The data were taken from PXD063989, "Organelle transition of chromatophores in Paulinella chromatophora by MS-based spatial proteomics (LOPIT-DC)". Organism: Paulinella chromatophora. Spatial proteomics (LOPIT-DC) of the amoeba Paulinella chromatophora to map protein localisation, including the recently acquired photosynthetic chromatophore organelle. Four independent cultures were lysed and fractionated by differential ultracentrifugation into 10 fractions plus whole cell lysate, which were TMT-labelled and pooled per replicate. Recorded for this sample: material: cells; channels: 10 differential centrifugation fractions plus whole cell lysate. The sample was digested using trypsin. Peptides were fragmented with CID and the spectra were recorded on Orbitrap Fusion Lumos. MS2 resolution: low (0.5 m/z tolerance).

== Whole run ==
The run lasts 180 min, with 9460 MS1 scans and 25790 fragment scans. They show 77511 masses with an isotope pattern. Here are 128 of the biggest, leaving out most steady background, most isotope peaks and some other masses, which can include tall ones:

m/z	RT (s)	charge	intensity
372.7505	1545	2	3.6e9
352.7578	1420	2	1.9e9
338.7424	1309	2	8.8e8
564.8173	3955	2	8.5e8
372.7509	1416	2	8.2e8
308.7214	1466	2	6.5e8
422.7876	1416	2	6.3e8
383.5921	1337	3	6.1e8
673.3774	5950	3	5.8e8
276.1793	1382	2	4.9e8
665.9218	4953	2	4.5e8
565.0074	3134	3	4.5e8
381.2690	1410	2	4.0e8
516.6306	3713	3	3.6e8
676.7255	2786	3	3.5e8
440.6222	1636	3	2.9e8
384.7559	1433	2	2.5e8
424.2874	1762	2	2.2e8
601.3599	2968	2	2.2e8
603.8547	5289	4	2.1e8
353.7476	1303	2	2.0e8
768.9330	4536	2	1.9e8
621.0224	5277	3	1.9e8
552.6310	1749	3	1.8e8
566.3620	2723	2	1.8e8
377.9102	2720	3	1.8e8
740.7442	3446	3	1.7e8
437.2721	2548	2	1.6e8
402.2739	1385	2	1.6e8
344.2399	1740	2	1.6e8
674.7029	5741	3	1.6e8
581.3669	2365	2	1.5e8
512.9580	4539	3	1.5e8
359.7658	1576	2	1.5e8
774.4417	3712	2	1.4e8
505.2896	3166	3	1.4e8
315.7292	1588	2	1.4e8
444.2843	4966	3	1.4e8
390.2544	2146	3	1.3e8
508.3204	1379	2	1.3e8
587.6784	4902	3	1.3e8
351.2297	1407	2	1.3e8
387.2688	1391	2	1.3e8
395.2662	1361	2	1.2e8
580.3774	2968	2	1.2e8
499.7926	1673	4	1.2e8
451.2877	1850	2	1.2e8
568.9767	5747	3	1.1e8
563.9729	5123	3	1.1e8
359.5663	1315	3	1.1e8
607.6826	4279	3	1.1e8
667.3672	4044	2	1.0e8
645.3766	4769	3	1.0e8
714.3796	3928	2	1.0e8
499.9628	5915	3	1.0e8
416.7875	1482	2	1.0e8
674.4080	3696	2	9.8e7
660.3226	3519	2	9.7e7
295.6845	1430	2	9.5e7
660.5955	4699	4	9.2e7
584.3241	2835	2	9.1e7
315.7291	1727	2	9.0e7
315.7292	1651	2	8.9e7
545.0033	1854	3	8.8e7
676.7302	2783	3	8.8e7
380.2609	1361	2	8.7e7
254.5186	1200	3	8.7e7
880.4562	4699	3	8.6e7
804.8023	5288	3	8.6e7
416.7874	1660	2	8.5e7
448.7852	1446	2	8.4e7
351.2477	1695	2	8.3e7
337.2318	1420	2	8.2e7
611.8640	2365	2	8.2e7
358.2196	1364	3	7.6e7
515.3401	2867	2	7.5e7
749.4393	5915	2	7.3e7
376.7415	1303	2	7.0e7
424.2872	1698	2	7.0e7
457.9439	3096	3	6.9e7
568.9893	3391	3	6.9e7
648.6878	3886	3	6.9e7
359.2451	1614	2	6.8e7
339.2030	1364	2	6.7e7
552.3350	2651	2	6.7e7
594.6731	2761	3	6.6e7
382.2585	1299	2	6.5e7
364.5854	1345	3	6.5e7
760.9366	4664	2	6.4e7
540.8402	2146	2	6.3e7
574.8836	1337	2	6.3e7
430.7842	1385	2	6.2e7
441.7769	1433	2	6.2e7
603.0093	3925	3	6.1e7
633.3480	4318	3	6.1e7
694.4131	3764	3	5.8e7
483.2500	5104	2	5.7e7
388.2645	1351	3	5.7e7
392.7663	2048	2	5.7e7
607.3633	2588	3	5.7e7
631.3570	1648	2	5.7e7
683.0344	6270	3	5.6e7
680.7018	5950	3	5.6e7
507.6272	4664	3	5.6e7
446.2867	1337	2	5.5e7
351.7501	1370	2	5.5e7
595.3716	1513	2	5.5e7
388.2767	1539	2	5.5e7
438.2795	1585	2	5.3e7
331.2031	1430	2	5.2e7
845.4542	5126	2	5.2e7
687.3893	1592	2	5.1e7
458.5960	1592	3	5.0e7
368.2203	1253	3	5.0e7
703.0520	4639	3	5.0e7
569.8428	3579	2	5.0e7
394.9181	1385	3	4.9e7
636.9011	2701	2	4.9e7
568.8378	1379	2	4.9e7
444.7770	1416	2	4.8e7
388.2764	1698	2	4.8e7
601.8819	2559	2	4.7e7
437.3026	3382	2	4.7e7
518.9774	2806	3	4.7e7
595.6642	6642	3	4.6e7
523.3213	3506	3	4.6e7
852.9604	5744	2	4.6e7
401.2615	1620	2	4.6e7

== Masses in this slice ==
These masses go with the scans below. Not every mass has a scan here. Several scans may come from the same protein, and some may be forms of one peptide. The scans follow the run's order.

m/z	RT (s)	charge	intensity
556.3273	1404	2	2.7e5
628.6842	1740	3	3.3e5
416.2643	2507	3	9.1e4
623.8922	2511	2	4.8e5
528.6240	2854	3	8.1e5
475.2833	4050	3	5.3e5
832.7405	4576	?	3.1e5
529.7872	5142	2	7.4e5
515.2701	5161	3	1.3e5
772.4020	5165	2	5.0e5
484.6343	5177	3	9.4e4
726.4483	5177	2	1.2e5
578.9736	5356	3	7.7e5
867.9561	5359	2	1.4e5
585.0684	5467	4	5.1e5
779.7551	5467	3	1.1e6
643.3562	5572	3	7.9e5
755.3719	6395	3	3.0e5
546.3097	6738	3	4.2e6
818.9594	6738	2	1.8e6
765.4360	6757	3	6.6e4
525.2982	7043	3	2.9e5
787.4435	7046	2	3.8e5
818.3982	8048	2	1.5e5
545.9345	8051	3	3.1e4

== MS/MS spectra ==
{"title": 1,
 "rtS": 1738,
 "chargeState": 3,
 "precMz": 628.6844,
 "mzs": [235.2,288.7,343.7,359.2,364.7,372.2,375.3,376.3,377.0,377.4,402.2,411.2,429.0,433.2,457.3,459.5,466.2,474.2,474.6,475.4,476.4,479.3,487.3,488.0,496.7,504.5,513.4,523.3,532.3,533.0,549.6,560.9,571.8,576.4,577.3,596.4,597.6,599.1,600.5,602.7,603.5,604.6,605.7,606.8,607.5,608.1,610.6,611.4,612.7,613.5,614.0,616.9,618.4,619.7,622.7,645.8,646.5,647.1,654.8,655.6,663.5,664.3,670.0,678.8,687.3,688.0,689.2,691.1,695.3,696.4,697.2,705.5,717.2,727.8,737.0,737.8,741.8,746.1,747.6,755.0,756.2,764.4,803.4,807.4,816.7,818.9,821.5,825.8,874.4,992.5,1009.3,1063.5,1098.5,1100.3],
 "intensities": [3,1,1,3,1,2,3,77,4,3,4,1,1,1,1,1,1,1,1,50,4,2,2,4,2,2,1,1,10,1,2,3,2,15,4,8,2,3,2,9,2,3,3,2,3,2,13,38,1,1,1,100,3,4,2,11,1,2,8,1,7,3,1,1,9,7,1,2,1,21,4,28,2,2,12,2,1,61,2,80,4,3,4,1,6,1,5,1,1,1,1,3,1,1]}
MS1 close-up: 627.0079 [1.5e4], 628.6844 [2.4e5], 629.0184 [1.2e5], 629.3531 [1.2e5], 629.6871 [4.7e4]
Fragment annotation: {"y1 +K(+229.16)": 376.3, "y2 +V": 475.4, "y3 +T": 576.4, "y4 +S": 663.5, "y5 +T": 764.4, "y6 +G": 821.5, "b2 +HP": 235.2, "b11++": 496.7, "b12 +A": 1063.5, "b12++": 532.3, "b13++ +G": 560.9, "b14++ +T": 611.4, "b15++ +S": 654.8, "b16++ +T": 705.5, "b17++ +V": 755.0, "y5-NH3": 747.6, "b15-H2O++": 645.8, "b16-H2O++": 696.4, "b17-H2O++": 746.1, "y2 M+1": 476.4, "y3 M+1": 577.3, "y4 M+1": 664.3}
First choice: HPVVAVTGSSGAGTSTVK(+229.16)
Est. probability: 99%
Runners-up: none in contention
Protein: Phosphoribulokinase (prk, B1X3P2, Paulinella chromatophora)

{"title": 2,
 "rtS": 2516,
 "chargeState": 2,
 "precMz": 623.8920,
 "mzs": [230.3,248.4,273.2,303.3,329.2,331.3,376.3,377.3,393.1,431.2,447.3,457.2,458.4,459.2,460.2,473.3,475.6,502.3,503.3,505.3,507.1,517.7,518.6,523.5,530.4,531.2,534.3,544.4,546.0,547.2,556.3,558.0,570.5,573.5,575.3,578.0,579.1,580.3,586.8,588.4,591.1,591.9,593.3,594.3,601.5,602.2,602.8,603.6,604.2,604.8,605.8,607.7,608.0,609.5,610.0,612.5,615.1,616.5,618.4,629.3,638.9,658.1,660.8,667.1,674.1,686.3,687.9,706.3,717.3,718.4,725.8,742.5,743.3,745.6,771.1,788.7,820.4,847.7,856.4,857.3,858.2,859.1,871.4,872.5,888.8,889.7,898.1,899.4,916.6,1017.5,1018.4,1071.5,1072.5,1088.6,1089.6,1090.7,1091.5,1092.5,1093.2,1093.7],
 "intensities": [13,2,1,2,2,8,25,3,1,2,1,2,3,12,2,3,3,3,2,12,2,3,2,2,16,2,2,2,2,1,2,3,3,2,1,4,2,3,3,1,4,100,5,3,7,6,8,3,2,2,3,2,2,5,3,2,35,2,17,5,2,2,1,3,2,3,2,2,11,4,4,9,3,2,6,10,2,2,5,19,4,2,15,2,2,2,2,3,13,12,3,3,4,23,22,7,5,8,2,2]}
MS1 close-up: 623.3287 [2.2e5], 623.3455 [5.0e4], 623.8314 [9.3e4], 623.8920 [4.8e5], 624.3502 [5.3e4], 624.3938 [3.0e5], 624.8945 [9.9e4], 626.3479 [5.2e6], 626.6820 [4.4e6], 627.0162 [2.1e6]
Fragment annotation: {"y1 +K(+229.16)": 376.3, "y2 +E": 505.3, "y3 +I": 618.4, "y4 +V": 717.3, "y5 +A": 788.7, "b3 +(+229.16)-GAT": 459.2, "b4 +A": 530.4, "b5 +V": 629.3, "b6 +I": 742.5, "b7 +E": 871.4, "a3": 431.2, "a4": 502.3, "prec-H2O++": 615.1, "y1 M+1": 377.3, "b3 M+1": 460.2, "b4 M+1": 531.2, "y4 M+1": 718.4}
First choice: (+229.16)-GATAVIEK(+229.16)
Est. probability: 90%
Runners-up: none in contention
Protein: DNA primase (dnaG, A0A1L5YBE9, Paulinella micropora)

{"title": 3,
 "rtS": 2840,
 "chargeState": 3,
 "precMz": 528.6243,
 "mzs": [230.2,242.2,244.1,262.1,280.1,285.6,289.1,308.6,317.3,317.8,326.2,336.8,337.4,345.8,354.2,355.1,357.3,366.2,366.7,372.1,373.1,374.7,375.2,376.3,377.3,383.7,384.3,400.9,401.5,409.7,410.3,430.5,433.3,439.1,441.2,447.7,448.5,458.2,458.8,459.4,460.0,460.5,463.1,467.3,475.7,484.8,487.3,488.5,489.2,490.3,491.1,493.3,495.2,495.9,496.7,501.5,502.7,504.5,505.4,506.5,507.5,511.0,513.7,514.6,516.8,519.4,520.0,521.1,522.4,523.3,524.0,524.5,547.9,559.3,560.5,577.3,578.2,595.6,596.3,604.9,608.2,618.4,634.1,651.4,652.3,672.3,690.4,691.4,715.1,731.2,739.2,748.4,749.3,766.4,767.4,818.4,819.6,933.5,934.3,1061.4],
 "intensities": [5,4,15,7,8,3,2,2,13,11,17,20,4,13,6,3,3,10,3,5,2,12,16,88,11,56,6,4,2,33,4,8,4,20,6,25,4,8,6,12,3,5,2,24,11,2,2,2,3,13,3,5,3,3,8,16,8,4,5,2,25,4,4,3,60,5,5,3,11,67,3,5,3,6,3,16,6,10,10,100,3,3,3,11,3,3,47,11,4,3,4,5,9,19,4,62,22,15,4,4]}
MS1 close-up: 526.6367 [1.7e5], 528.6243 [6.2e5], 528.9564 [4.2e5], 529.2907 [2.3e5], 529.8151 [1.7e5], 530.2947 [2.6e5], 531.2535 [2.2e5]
Fragment annotation: {"y1 +K(+229.16)": 376.3, "y2 +M(+15.99)": 523.3, "y3 +Q": 651.4, "y3++": 326.2, "y4 +D": 766.4, "y4++": 383.7, "y5++ +Q": 447.7, "b2 +(+229.16)-M(+15.99)L": 490.3, "b3 +S": 577.3, "b4 +L": 690.4, "b4++": 345.8, "b5 +Q": 818.4, "b5++": 409.7, "b6 +D": 933.5, "b6++": 467.3, "y4-NH3": 749.3, "y4-H2O++": 374.7, "b3-H2O": 559.3, "b4-H2O++": 336.8, "b6-H2O++": 458.2, "b7-H2O++": 522.4, "y1 M+1": 377.3, "b2 M+1": 491.1, "b3 M+1": 578.2, "y3 M+1": 652.3, "b4 M+1": 691.4, "y4 M+1": 767.4, "b5 M+1": 819.6, "b6 M+1": 934.3}
First choice: (+229.16)-M(+15.99)LSLQDQM(+15.99)K(+229.16)
Est. probability: 99%
Runners-up: none in contention
Protein: ribose-5-phosphate isomerase (rpiA, B1X3N2, Paulinella chromatophora)

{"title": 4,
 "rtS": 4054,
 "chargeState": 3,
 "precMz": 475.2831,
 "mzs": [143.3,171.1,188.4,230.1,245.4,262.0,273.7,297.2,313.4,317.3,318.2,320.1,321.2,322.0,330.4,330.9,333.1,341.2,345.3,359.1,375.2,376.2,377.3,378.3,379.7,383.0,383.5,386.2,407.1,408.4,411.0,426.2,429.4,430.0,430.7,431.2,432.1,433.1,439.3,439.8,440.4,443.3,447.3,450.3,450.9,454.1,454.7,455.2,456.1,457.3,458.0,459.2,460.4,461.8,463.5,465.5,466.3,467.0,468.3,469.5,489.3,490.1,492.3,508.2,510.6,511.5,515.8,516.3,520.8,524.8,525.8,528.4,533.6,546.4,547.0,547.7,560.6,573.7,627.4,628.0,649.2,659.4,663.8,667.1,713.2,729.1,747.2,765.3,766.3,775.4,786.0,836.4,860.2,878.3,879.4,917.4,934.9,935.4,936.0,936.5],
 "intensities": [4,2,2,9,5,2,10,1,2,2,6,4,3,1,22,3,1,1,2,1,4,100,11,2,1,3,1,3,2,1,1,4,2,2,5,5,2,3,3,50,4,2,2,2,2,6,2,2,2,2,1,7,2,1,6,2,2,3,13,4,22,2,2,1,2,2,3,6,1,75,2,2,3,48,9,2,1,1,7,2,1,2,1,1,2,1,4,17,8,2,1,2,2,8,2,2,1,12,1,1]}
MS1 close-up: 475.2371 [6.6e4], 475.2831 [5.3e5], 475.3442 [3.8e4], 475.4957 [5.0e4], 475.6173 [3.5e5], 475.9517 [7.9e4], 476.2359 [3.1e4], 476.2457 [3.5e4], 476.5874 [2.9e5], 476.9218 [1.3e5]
Fragment annotation: {"y1 +K(+229.16)": 376.2, "y2 +I": 489.3, "y3 +G": 546.4, "y3++": 273.7, "b5++": 439.8, "b7++ +GI": 524.8, "y3-H2O": 528.4, "y6++ or b6++": 468.3, "b6 or y6": 935.4, "y1 M+1": 377.3}
First choice: (+229.16)-C(+57.02)VFLEGIK(+229.16)
Est. probability: 55%
Runners-up: (+229.16)-C(+57.02)VFELGIK(+229.16) (20%)
The peaks leave doubt about the order of one residue pair.
Protein: arginine--tRNA ligase (argS, A0A1L5YBP5, Paulinella micropora), if the peptide is right

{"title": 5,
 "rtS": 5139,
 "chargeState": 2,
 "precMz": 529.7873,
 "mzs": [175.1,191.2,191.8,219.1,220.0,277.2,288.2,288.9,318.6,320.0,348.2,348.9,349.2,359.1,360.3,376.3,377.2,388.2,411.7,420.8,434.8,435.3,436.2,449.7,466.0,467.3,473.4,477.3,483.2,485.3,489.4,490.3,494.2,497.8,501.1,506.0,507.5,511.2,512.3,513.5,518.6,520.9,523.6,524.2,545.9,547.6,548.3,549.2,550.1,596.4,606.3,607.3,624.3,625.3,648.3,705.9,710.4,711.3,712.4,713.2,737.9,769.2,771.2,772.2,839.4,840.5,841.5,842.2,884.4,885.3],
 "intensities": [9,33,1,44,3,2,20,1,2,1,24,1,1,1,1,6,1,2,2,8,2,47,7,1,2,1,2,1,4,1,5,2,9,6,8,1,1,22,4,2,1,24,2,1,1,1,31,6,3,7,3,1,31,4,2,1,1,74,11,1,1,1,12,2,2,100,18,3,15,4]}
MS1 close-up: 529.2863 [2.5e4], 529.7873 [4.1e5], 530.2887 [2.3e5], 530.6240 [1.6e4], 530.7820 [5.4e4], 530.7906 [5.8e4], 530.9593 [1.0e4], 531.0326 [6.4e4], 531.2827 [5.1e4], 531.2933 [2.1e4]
Fragment annotation: {"y1 +R": 175.1, "y2 +I": 288.2, "y3 +F": 435.3, "y4 +I": 548.3, "y5 +Y": 711.3, "y6 +E": 840.5, "y6++": 420.8, "b2 +AF": 219.1, "b3 +E": 348.2, "b4 +Y": 511.2, "b5 +I": 624.3, "b6 +F": 771.2, "b7 +I": 884.4, "b5-H2O": 606.3, "a2": 191.2, "a4": 483.2, "a5": 596.4, "y7++ or b4-NH3": 494.2, "prec-H2O++": 520.9, "y3 M+1": 436.2, "b4 M+1": 512.3, "y4 M+1": 549.2, "b5-H2O M+1": 607.3, "b5 M+1": 625.3, "y5 M+1": 712.4, "b6 M+1": 772.2, "y6 M+1": 841.5, "b7 M+1": 885.3}
First choice: AFEYIFIR
Est. probability: 99%
Runners-up: none in contention
Protein: Phosphoribulokinase (prk, B1X3P2, Paulinella chromatophora)

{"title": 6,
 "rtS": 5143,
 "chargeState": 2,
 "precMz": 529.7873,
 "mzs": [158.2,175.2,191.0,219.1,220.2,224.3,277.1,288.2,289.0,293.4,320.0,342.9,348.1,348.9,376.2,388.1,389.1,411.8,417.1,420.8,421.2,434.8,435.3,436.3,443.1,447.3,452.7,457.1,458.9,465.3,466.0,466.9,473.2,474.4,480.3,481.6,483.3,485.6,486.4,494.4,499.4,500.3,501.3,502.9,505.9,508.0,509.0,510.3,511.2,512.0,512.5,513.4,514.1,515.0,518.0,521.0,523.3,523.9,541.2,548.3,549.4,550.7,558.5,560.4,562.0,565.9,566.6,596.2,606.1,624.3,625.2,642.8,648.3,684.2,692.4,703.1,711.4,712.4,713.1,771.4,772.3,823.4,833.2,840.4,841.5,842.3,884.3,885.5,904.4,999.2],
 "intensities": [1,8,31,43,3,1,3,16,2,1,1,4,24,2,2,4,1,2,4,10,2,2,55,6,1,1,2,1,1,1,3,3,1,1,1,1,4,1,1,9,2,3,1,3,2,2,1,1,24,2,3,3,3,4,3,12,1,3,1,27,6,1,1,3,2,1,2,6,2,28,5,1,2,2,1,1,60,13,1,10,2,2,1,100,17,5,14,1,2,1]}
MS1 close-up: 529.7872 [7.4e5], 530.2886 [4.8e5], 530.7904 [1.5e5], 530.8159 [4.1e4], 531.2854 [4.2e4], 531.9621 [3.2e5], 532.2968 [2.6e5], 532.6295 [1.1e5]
The same precursor as scan 5 and at about the same time. Recurring here: that scan's b7, y1, y2, y3, y4, y5, y6 and y6++.
Fragment annotation: {"y1 +R": 175.2, "y2 +I": 288.2, "y3 +F": 435.3, "y4 +I": 548.3, "y5 +Y": 711.4, "y6 +E": 840.4, "y6++": 420.8, "y7++ +F": 494.4, "b2 +AF": 219.1, "b3 +E": 348.1, "b4 +Y": 511.2, "b5 +I": 624.3, "b6 +F": 771.4, "b7 +I": 884.3, "a2": 191.0, "a4": 483.3, "prec-H2O++": 521.0, "y3 M+1": 436.3, "y4 M+1": 549.4, "b5 M+1": 625.2, "y5 M+1": 712.4, "b6 M+1": 772.3, "y6 M+1": 841.5, "b7 M+1": 885.5}
First choice: AFEYIFIR
Est. probability: 99%
Runners-up: none in contention
Protein: Phosphoribulokinase (prk, B1X3P2, Paulinella chromatophora)

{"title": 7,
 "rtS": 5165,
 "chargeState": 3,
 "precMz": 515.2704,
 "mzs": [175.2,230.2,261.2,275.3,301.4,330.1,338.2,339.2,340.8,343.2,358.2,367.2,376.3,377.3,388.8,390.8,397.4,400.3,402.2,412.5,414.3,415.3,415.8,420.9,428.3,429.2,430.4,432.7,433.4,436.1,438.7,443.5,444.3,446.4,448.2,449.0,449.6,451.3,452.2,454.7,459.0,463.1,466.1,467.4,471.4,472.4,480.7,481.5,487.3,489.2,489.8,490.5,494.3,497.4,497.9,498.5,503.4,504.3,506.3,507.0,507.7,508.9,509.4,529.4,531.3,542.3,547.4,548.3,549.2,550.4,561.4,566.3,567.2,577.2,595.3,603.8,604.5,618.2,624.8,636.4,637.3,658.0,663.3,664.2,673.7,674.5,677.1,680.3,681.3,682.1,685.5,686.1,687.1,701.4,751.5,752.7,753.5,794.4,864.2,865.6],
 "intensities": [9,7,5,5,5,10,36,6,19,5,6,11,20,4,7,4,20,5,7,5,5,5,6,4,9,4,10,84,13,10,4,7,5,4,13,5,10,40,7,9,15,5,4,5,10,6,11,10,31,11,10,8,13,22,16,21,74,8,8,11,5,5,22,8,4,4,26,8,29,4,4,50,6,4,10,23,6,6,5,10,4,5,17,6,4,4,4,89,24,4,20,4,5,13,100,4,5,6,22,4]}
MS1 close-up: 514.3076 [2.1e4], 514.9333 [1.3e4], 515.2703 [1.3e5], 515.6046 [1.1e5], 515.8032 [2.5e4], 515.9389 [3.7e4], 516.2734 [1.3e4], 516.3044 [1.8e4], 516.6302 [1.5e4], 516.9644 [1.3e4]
Fragment annotation: {"y1 +R": 175.2, "y2 +Y": 338.2, "y3 +L": 451.3, "y4 +D": 566.3, "y5 +N": 680.3, "y5++": 340.8, "y6++ +L": 397.4, "y7++ +D": 454.7, "b2 +(+229.16)-FA": 448.2, "b4 +TS": 636.4, "b5++ +D": 376.3, "b6++ +L": 432.7, "b8++ +ND": 547.4, "b9++ +L": 603.8, "b10++ +Y": 685.5, "y5-NH3": 663.3, "b3-H2O": 531.3, "b5-H2O++": 367.2, "prec-H2O+++": 509.4, "y3 M+1": 452.2, "y4 M+1": 567.2, "b4 M+1": 637.3, "y5-NH3 M+1": 664.2, "y5 M+1": 681.3}
First choice: (+229.16)-FATSDLNDLYR
Est. probability: 99%
Runners-up: none in contention
Protein: DNA-directed RNA polymerase subunit beta' (rpoC1, B1X3M9, Paulinella chromatophora)

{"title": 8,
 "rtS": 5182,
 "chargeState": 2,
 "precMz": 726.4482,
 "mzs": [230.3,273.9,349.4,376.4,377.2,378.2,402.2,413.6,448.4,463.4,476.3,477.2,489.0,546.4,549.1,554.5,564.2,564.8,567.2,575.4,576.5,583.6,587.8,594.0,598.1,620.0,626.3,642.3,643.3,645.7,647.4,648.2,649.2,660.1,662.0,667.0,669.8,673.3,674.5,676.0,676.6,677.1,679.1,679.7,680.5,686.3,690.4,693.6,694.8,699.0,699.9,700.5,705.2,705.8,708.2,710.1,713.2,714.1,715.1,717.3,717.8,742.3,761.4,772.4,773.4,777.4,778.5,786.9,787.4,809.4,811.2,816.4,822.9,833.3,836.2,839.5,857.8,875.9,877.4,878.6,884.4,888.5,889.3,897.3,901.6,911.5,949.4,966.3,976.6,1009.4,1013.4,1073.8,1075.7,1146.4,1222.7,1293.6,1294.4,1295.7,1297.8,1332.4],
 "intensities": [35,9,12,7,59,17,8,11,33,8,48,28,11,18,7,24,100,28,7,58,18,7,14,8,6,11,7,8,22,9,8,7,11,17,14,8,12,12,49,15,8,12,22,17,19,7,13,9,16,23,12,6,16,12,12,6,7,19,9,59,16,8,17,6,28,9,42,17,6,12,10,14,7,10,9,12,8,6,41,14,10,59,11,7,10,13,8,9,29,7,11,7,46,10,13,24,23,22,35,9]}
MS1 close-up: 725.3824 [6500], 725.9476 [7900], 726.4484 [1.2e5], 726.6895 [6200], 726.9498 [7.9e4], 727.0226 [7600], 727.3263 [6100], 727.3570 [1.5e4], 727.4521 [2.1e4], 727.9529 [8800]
Fragment annotation: {"y1 +K(+229.16)": 376.4, "y3 +ST": 564.2, "y5 +VD": 778.5, "y6 +V": 877.4, "y7 +V": 976.6, "y7++": 489.0, "y8 +V": 1075.7, "b1 +(+229.16)-F": 377.2, "b2 +V": 476.3, "b3 +V": 575.4, "b4 +V": 674.5, "b5 +V": 773.4, "b6 +D": 888.5, "y3-H2O": 546.4, "y5-NH3": 761.4, "a1": 349.4, "a2": 448.4, "prec-H2O++": 717.3, "b1 M+1": 378.2, "b3 M+1": 576.5, "y6 M+1": 878.6, "b6 M+1": 889.3}
First choice: (+229.16)-FVVVVDSTK(+229.16)
Est. probability: 99%
Runners-up: none in contention
Protein: ribose-5-phosphate isomerase (rpiA, B1X3N2, Paulinella chromatophora)

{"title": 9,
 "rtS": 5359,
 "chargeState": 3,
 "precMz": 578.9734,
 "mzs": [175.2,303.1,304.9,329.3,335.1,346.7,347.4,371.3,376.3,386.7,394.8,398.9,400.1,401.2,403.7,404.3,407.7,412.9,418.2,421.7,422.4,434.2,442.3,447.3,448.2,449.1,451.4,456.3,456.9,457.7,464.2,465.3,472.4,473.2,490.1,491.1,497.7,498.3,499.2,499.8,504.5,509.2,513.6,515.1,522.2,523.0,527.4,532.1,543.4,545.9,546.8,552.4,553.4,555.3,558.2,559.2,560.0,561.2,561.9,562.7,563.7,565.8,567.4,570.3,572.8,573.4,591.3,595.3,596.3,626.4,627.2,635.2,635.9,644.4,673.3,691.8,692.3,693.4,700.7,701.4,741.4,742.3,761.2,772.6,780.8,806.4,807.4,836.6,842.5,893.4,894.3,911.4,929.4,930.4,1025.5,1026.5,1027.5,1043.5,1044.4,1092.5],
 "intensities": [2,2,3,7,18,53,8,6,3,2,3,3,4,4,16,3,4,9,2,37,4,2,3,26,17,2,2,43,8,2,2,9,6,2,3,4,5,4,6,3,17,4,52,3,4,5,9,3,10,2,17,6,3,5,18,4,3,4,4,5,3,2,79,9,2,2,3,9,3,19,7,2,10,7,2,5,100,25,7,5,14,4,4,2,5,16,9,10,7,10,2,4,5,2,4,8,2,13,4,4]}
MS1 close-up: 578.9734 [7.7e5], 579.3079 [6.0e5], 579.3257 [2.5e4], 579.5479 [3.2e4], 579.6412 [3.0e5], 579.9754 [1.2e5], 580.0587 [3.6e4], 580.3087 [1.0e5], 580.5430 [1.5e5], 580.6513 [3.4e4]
Fragment annotation: {"y2 +C(+57.02)R": 335.1, "y3 +I": 448.2, "y4 +F": 595.3, "y5 +P": 692.3, "y5++": 346.7, "y6 +N": 806.4, "y6++": 403.7, "y7 +S": 893.4, "y7++": 447.3, "y8++ +T": 497.7, "y9++ +D": 555.3, "b1 +(+229.16)-V": 329.3, "b3 +PT": 527.4, "b4 +V": 626.4, "b5 +D": 741.4, "b6 +T": 842.5, "b6++": 421.7, "b7 +S": 929.4, "b7++": 465.3, "b8 +N": 1043.5, "b6-H2O++": 412.9, "b7-H2O++": 456.3, "b8-NH3": 1026.5, "y3 M+1": 449.1, "y4 M+1": 596.3, "b4 M+1": 627.2, "y5 M+1": 693.4, "b5 M+1": 742.3, "y6 M+1": 807.4, "y7 M+1": 894.3, "b7 M+1": 930.4, "b8-NH3 M+1": 1027.5, "b8 M+1": 1044.4}
First choice: (+229.16)-VPTVDTSNPFIC(+57.02)R
Est. probability: 99%
Runners-up: none in contention
Protein: Phosphoribulokinase (prk, B1X3P2, Paulinella chromatophora)

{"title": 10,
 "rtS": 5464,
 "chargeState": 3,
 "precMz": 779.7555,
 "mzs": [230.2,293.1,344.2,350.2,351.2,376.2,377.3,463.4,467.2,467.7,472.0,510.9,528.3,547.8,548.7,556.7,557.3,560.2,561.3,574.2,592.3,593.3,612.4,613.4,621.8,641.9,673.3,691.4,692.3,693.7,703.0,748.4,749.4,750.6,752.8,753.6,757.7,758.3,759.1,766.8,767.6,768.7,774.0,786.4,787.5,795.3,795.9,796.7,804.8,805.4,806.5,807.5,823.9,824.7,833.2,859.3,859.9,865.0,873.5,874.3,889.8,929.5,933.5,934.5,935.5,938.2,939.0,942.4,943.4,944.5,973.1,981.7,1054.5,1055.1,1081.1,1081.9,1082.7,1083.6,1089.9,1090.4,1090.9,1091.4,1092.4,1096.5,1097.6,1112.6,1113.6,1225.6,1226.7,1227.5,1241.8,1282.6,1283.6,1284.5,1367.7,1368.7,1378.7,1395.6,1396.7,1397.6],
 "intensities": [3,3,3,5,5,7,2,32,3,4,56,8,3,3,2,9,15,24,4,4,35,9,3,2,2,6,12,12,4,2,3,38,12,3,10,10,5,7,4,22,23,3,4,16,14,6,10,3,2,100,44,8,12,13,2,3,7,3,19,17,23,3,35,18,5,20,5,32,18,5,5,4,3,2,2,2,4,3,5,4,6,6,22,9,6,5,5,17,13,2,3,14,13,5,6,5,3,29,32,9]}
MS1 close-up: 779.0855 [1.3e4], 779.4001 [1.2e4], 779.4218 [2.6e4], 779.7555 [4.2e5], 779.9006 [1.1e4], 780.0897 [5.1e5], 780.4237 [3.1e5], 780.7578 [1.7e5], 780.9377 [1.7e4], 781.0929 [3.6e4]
Fragment annotation: {"y1 +K(+229.16)": 376.2, "y2 +S": 463.4, "y3 +E": 592.3, "y4 +V": 691.4, "y5 +G": 748.4, "y6 +G": 805.4, "y7 +H": 942.4, "y7++": 472.0, "y8++ +L": 528.3, "y9 +G": 1112.6, "y9++": 557.3, "y11++ +YE": 703.0, "y14++ +LLF": 889.8, "b1 +(+229.16)-N": 344.2, "b3 +TD": 560.2, "b4 +L": 673.3, "b5 +L": 786.4, "b6 +F": 933.5, "b7 +Y": 1096.5, "b8 +E": 1225.6, "b9 +G": 1282.6, "b10 +L": 1395.6, "b11++ +H": 766.8, "b12++ +G": 795.9, "b14++ +GV": 873.5, "b10-NH3": 1378.7, "b13++ or y13-H2O++": 823.9, "b15++ or y15-H2O++": 938.2, "y1 M+1": 377.3, "b3 M+1": 561.3, "y3 M+1": 593.3, "y4 M+1": 692.3, "y5 M+1": 749.4, "y6 M+1": 806.5, "b6 M+1": 934.5, "y7 M+1": 943.4, "b7 M+1": 1097.6, "b8 M+1": 1226.7, "b9 M+1": 1283.6}
First choice: (+229.16)-NTDLLFYEGLHGGVESK(+229.16)
Est. probability: 99%
Runners-up: none in contention
Protein: Phosphoribulokinase (prk, B1X3P2, Paulinella chromatophora)

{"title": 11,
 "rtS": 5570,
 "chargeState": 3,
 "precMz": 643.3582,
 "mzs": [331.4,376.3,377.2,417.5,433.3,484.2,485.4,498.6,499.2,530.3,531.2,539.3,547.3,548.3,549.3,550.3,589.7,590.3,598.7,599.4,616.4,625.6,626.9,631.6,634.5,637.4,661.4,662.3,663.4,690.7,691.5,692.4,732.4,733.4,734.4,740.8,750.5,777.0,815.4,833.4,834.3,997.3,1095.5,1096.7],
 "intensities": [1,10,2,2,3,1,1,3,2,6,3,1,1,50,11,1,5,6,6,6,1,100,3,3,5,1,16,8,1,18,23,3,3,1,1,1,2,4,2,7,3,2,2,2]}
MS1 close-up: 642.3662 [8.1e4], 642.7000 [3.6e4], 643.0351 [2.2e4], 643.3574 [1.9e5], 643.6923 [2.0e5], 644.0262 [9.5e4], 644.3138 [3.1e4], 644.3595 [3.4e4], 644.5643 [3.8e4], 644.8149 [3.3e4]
Fragment annotation: none
First choice: unknown

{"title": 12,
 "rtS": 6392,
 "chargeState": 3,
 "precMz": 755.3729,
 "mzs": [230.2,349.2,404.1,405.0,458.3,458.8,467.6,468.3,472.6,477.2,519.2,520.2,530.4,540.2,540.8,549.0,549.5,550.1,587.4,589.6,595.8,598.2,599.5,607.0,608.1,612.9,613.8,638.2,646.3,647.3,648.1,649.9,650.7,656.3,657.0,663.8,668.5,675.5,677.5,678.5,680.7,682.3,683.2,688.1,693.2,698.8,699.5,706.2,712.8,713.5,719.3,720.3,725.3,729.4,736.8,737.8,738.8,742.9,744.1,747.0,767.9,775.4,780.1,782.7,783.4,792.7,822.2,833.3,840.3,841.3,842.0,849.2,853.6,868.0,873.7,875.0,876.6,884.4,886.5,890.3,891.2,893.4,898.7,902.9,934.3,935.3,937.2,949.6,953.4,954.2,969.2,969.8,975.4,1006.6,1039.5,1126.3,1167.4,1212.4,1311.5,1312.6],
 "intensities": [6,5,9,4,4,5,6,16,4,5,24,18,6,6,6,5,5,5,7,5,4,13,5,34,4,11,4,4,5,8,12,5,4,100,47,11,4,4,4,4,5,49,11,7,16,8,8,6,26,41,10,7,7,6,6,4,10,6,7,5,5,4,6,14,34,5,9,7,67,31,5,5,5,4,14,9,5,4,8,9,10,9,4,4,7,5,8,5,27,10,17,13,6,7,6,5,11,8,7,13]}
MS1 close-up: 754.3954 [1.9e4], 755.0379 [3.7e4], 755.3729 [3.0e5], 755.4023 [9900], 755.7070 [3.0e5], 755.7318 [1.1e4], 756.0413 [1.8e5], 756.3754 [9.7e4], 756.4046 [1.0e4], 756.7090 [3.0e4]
Fragment annotation: {"y3 +NDR": 404.1, "y4 +D": 519.2, "y5 +Y": 682.3, "y7 +SA": 840.3, "y8 +I": 953.4, "y10 +DV": 1167.4, "b5": 719.3, "b9++": 607.0, "b10++ +V": 656.3, "b11++ +I": 712.8, "y7-H2O": 822.2, "y11-H2O": 1312.6, "b13-H2O++": 783.4, "y5 M+1": 683.2, "y7 M+1": 841.3, "y8 M+1": 954.2}
First choice: (+229.16)-GLTFANTYDVISAYDNDR
Est. probability: 99%
Runners-up: none in contention
Protein: DNA-directed RNA polymerase subunit beta' (rpoC1, B1X3M9, Paulinella chromatophora)

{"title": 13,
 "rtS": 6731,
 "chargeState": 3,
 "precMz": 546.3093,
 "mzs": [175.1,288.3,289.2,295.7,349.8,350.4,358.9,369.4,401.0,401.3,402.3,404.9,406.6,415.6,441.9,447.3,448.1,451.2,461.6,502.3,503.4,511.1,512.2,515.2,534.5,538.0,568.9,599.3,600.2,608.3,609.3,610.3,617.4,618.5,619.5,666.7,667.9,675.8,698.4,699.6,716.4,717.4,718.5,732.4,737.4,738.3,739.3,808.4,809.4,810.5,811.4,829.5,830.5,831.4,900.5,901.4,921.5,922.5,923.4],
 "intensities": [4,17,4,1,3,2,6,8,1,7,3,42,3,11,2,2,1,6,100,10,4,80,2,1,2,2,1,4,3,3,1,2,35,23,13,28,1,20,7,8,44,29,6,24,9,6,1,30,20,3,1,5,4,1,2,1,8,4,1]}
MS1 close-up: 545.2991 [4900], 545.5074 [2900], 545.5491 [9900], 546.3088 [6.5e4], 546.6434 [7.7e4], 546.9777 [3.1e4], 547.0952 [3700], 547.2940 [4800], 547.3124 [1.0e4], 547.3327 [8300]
Fragment annotation: {"y1 +R": 175.1, "y2 +L": 288.3, "y3 +I": 401.3, "y4 +T": 502.3, "y5 +D": 617.4, "y6 +V": 716.4, "y6++": 358.9, "y7 +I": 829.5, "y7++": 415.6, "b4": 608.3, "b5 +E": 737.4, "b5++": 369.4, "b6 +A": 808.4, "b6++": 404.9, "b7 +I": 921.5, "b7++": 461.6, "b8++ +V": 511.1, "b12++": 732.4, "y5-H2O": 599.3, "y6-H2O": 698.4, "y6-H2O++": 349.8, "y12++ or b11++": 675.8, "y4 M+1": 503.4, "b4 M+1": 609.3, "b5 M+1": 738.3, "b6 M+1": 809.4, "b7 M+1": 922.5}
First choice: (+229.16)-GYSAEAIVDTILR
Est. probability: 99%
Runners-up: none in contention
Protein: Phosphoribulokinase (prk, B1X3P2, Paulinella chromatophora)

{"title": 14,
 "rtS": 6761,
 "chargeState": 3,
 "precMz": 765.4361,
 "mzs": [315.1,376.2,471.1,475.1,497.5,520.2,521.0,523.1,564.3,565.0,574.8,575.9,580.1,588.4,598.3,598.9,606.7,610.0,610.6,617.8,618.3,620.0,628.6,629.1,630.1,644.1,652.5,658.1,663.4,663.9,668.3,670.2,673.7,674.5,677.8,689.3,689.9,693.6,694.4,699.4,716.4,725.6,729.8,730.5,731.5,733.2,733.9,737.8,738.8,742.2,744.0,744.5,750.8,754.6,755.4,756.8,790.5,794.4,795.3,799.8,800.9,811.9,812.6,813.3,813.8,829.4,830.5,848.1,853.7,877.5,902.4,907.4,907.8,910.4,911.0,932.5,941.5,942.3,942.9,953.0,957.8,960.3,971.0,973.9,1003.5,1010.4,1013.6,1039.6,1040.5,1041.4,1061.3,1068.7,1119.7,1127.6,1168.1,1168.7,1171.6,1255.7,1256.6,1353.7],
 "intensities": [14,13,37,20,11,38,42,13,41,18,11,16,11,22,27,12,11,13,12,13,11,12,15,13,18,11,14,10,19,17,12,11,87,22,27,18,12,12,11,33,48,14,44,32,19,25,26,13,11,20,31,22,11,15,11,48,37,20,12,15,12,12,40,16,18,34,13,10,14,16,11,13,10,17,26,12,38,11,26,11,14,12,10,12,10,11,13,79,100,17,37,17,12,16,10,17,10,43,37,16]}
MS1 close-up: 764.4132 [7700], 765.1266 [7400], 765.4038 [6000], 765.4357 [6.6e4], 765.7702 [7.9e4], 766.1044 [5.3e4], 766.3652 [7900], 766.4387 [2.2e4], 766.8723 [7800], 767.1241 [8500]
Fragment annotation: {"y4": 475.1, "y5 +I": 588.4, "y6 +Q": 716.4, "y7 +L": 829.4, "y9 +PI": 1039.6, "y9++": 520.2, "y11++ +AQ": 620.0, "y12 +N(+0.98)": 1353.7, "y12++": 677.8, "b5": 699.4, "b6 +I": 812.6, "b7 +E": 941.5, "b9 +N(+0.98)A": 1127.6, "b9++": 564.3, "b10 +Q": 1255.7, "b10++": 628.6, "y7 M+1": 830.5, "b10 M+1": 1256.6}
First choice: (+229.16)-IIAATIEN(+0.98)AQPILQIDNAR
Est. probability: 90%
Runners-up: none in contention
Protein: Keratin, type I cytoskeletal 16 (KRT16, P08779, Homo sapiens) (or a close relative), a common contaminant

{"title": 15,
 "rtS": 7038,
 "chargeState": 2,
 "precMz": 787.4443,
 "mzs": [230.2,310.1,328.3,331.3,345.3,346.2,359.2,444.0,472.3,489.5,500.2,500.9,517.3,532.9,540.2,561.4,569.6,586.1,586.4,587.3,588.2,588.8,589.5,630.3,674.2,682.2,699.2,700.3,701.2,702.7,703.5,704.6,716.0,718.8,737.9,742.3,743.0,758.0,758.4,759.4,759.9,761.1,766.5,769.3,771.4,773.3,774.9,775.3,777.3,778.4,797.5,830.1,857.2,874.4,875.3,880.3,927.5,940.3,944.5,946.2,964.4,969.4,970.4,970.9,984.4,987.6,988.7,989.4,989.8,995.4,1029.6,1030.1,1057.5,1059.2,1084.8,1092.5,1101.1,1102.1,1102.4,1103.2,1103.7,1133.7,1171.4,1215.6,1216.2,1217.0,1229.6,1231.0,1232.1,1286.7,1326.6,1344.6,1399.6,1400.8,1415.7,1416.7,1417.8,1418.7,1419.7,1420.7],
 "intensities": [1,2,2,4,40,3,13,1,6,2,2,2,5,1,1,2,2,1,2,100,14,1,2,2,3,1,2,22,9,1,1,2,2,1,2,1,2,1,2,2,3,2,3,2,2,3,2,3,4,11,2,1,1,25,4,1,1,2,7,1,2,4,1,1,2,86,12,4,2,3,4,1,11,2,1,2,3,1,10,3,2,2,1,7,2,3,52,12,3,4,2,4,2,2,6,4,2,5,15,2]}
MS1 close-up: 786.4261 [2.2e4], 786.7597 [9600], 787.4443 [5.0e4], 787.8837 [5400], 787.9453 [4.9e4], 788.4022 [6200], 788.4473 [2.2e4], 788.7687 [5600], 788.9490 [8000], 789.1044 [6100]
Fragment annotation: {"y3 +GLR": 345.3, "y5 +GD": 517.3, "y7 +FI": 777.3, "y8 +P": 874.4, "y9 +L": 987.6, "y10 +D": 1102.4, "y11 +L": 1215.6, "b1 +(+229.16)-E": 359.2, "b2 +L": 472.3, "b3 +D": 587.3, "b4 +L": 700.3, "b6 +PF": 944.5, "b7 +I": 1057.5, "b9 +GD": 1229.6, "b10 +G": 1286.7, "b11 +L": 1399.6, "y3-NH3": 328.3, "y5-NH3": 500.2, "y7-H2O": 759.4, "y9-H2O": 969.4, "a1": 331.3, "a7": 1029.6, "prec-H2O++": 778.4, "b3 M+1": 588.2, "b4 M+1": 701.2, "y8 M+1": 875.3, "y9-H2O M+1": 970.4, "y9 M+1": 988.7, "b11 M+1": 1400.8}
First choice: (+229.16)-ELDLPFIGDGLR
Est. probability: 99%
Runners-up: none in contention
Protein: DNA-directed RNA polymerase subunit beta' (rpoC1, B1X3M9, Paulinella chromatophora)

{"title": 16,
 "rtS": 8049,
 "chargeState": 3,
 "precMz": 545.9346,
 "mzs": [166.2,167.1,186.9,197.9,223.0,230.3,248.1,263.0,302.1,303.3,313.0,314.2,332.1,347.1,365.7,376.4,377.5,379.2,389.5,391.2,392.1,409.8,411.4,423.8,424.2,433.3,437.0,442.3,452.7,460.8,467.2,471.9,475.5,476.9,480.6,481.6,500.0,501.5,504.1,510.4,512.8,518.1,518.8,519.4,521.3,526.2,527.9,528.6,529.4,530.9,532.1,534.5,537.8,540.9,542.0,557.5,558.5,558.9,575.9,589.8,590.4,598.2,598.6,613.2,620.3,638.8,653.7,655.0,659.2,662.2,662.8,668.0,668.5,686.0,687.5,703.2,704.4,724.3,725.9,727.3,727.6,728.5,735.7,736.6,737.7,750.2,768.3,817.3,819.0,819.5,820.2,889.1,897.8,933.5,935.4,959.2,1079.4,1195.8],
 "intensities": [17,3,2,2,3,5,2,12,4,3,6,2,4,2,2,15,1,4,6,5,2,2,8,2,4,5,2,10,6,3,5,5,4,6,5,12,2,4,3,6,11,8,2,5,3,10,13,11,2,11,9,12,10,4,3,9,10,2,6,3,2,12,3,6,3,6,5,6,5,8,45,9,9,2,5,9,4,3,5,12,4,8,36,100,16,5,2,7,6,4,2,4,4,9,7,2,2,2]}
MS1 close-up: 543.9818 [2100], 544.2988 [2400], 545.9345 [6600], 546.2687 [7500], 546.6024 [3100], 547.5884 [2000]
Fragment annotation: {"y1 +F": 166.2, "y5": 703.2, "y6 +N": 817.3, "y8 +FD": 1079.4, "b3 +(+229.16)-VVE": 557.5, "b5 +FD": 819.5, "b6 +N": 933.5, "b8++ +FD": 598.2, "b9++ +Q": 662.8, "b10++ +F": 735.7}
First choice: (+229.16)-VVEFDNFDQFF
Est. probability: 90%
Runners-up: none in contention
Protein: Uncharacterized protein (PCC_0787, B1X5I2, Paulinella chromatophora)

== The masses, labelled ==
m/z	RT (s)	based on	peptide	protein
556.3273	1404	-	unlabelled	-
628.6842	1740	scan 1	HPVVAVTGSSGAGTSTVK(+229.16)	prk
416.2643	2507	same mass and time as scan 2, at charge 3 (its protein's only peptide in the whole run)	(+229.16)-GATAVIEK(+229.16)	dnaG (rests on one peptide)
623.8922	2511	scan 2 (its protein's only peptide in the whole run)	(+229.16)-GATAVIEK(+229.16)	dnaG (rests on one peptide)
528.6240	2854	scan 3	(+229.16)-M(+15.99)LSLQDQM(+15.99)K(+229.16)	rpiA
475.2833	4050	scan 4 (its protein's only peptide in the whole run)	(+229.16)-C(+57.02)VFLEGIK(+229.16) (uncertain)	argS, if the peptide is right (rests on one peptide)
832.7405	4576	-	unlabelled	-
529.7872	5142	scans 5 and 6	AFEYIFIR	prk
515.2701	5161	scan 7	(+229.16)-FATSDLNDLYR	rpoC1
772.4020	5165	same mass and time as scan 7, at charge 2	(+229.16)-FATSDLNDLYR	rpoC1
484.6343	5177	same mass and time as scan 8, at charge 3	(+229.16)-FVVVVDSTK(+229.16)	rpiA
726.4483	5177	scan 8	(+229.16)-FVVVVDSTK(+229.16)	rpiA
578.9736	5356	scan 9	(+229.16)-VPTVDTSNPFIC(+57.02)R	prk
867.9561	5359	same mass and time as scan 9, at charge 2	(+229.16)-VPTVDTSNPFIC(+57.02)R	prk
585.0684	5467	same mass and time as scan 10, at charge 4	(+229.16)-NTDLLFYEGLHGGVESK(+229.16)	prk
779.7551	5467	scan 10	(+229.16)-NTDLLFYEGLHGGVESK(+229.16)	prk
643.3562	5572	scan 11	unlabelled	-
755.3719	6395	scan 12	(+229.16)-GLTFANTYDVISAYDNDR	rpoC1
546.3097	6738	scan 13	(+229.16)-GYSAEAIVDTILR	prk
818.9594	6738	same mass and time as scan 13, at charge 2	(+229.16)-GYSAEAIVDTILR	prk
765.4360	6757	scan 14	(+229.16)-IIAATIEN(+0.98)AQPILQIDNAR	KRT16 of Homo sapiens (or a close relative), a contaminant
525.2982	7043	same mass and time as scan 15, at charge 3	(+229.16)-ELDLPFIGDGLR	rpoC1
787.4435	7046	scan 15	(+229.16)-ELDLPFIGDGLR	rpoC1
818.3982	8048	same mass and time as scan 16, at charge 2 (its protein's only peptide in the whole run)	(+229.16)-VVEFDNFDQFF	Uncharacterized protein (B1X5I2) (rests on one peptide)
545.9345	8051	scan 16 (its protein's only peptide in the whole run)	(+229.16)-VVEFDNFDQFF	Uncharacterized protein (B1X5I2) (rests on one peptide)

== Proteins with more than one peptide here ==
- Scans 1, 5, 6, 9, 10 and 13: 5 peptides of Phosphoribulokinase (prk, B1X3P2, Paulinella chromatophora). These scans cover residues 5-22, 24-31, 129-145, 179-191 and 214-226 of its 300 residues.
- Scans 3 and 8: 2 peptides of ribose-5-phosphate isomerase (rpiA, B1X3N2, Paulinella chromatophora). These scans cover residues 1-9 and 119-127 of its 237 residues.
- Scans 7, 12 and 15: 3 peptides of DNA-directed RNA polymerase subunit beta' (rpoC1, B1X3M9, Paulinella chromatophora). These scans cover residues 212-223, 280-290 and 549-566 of its 643 residues.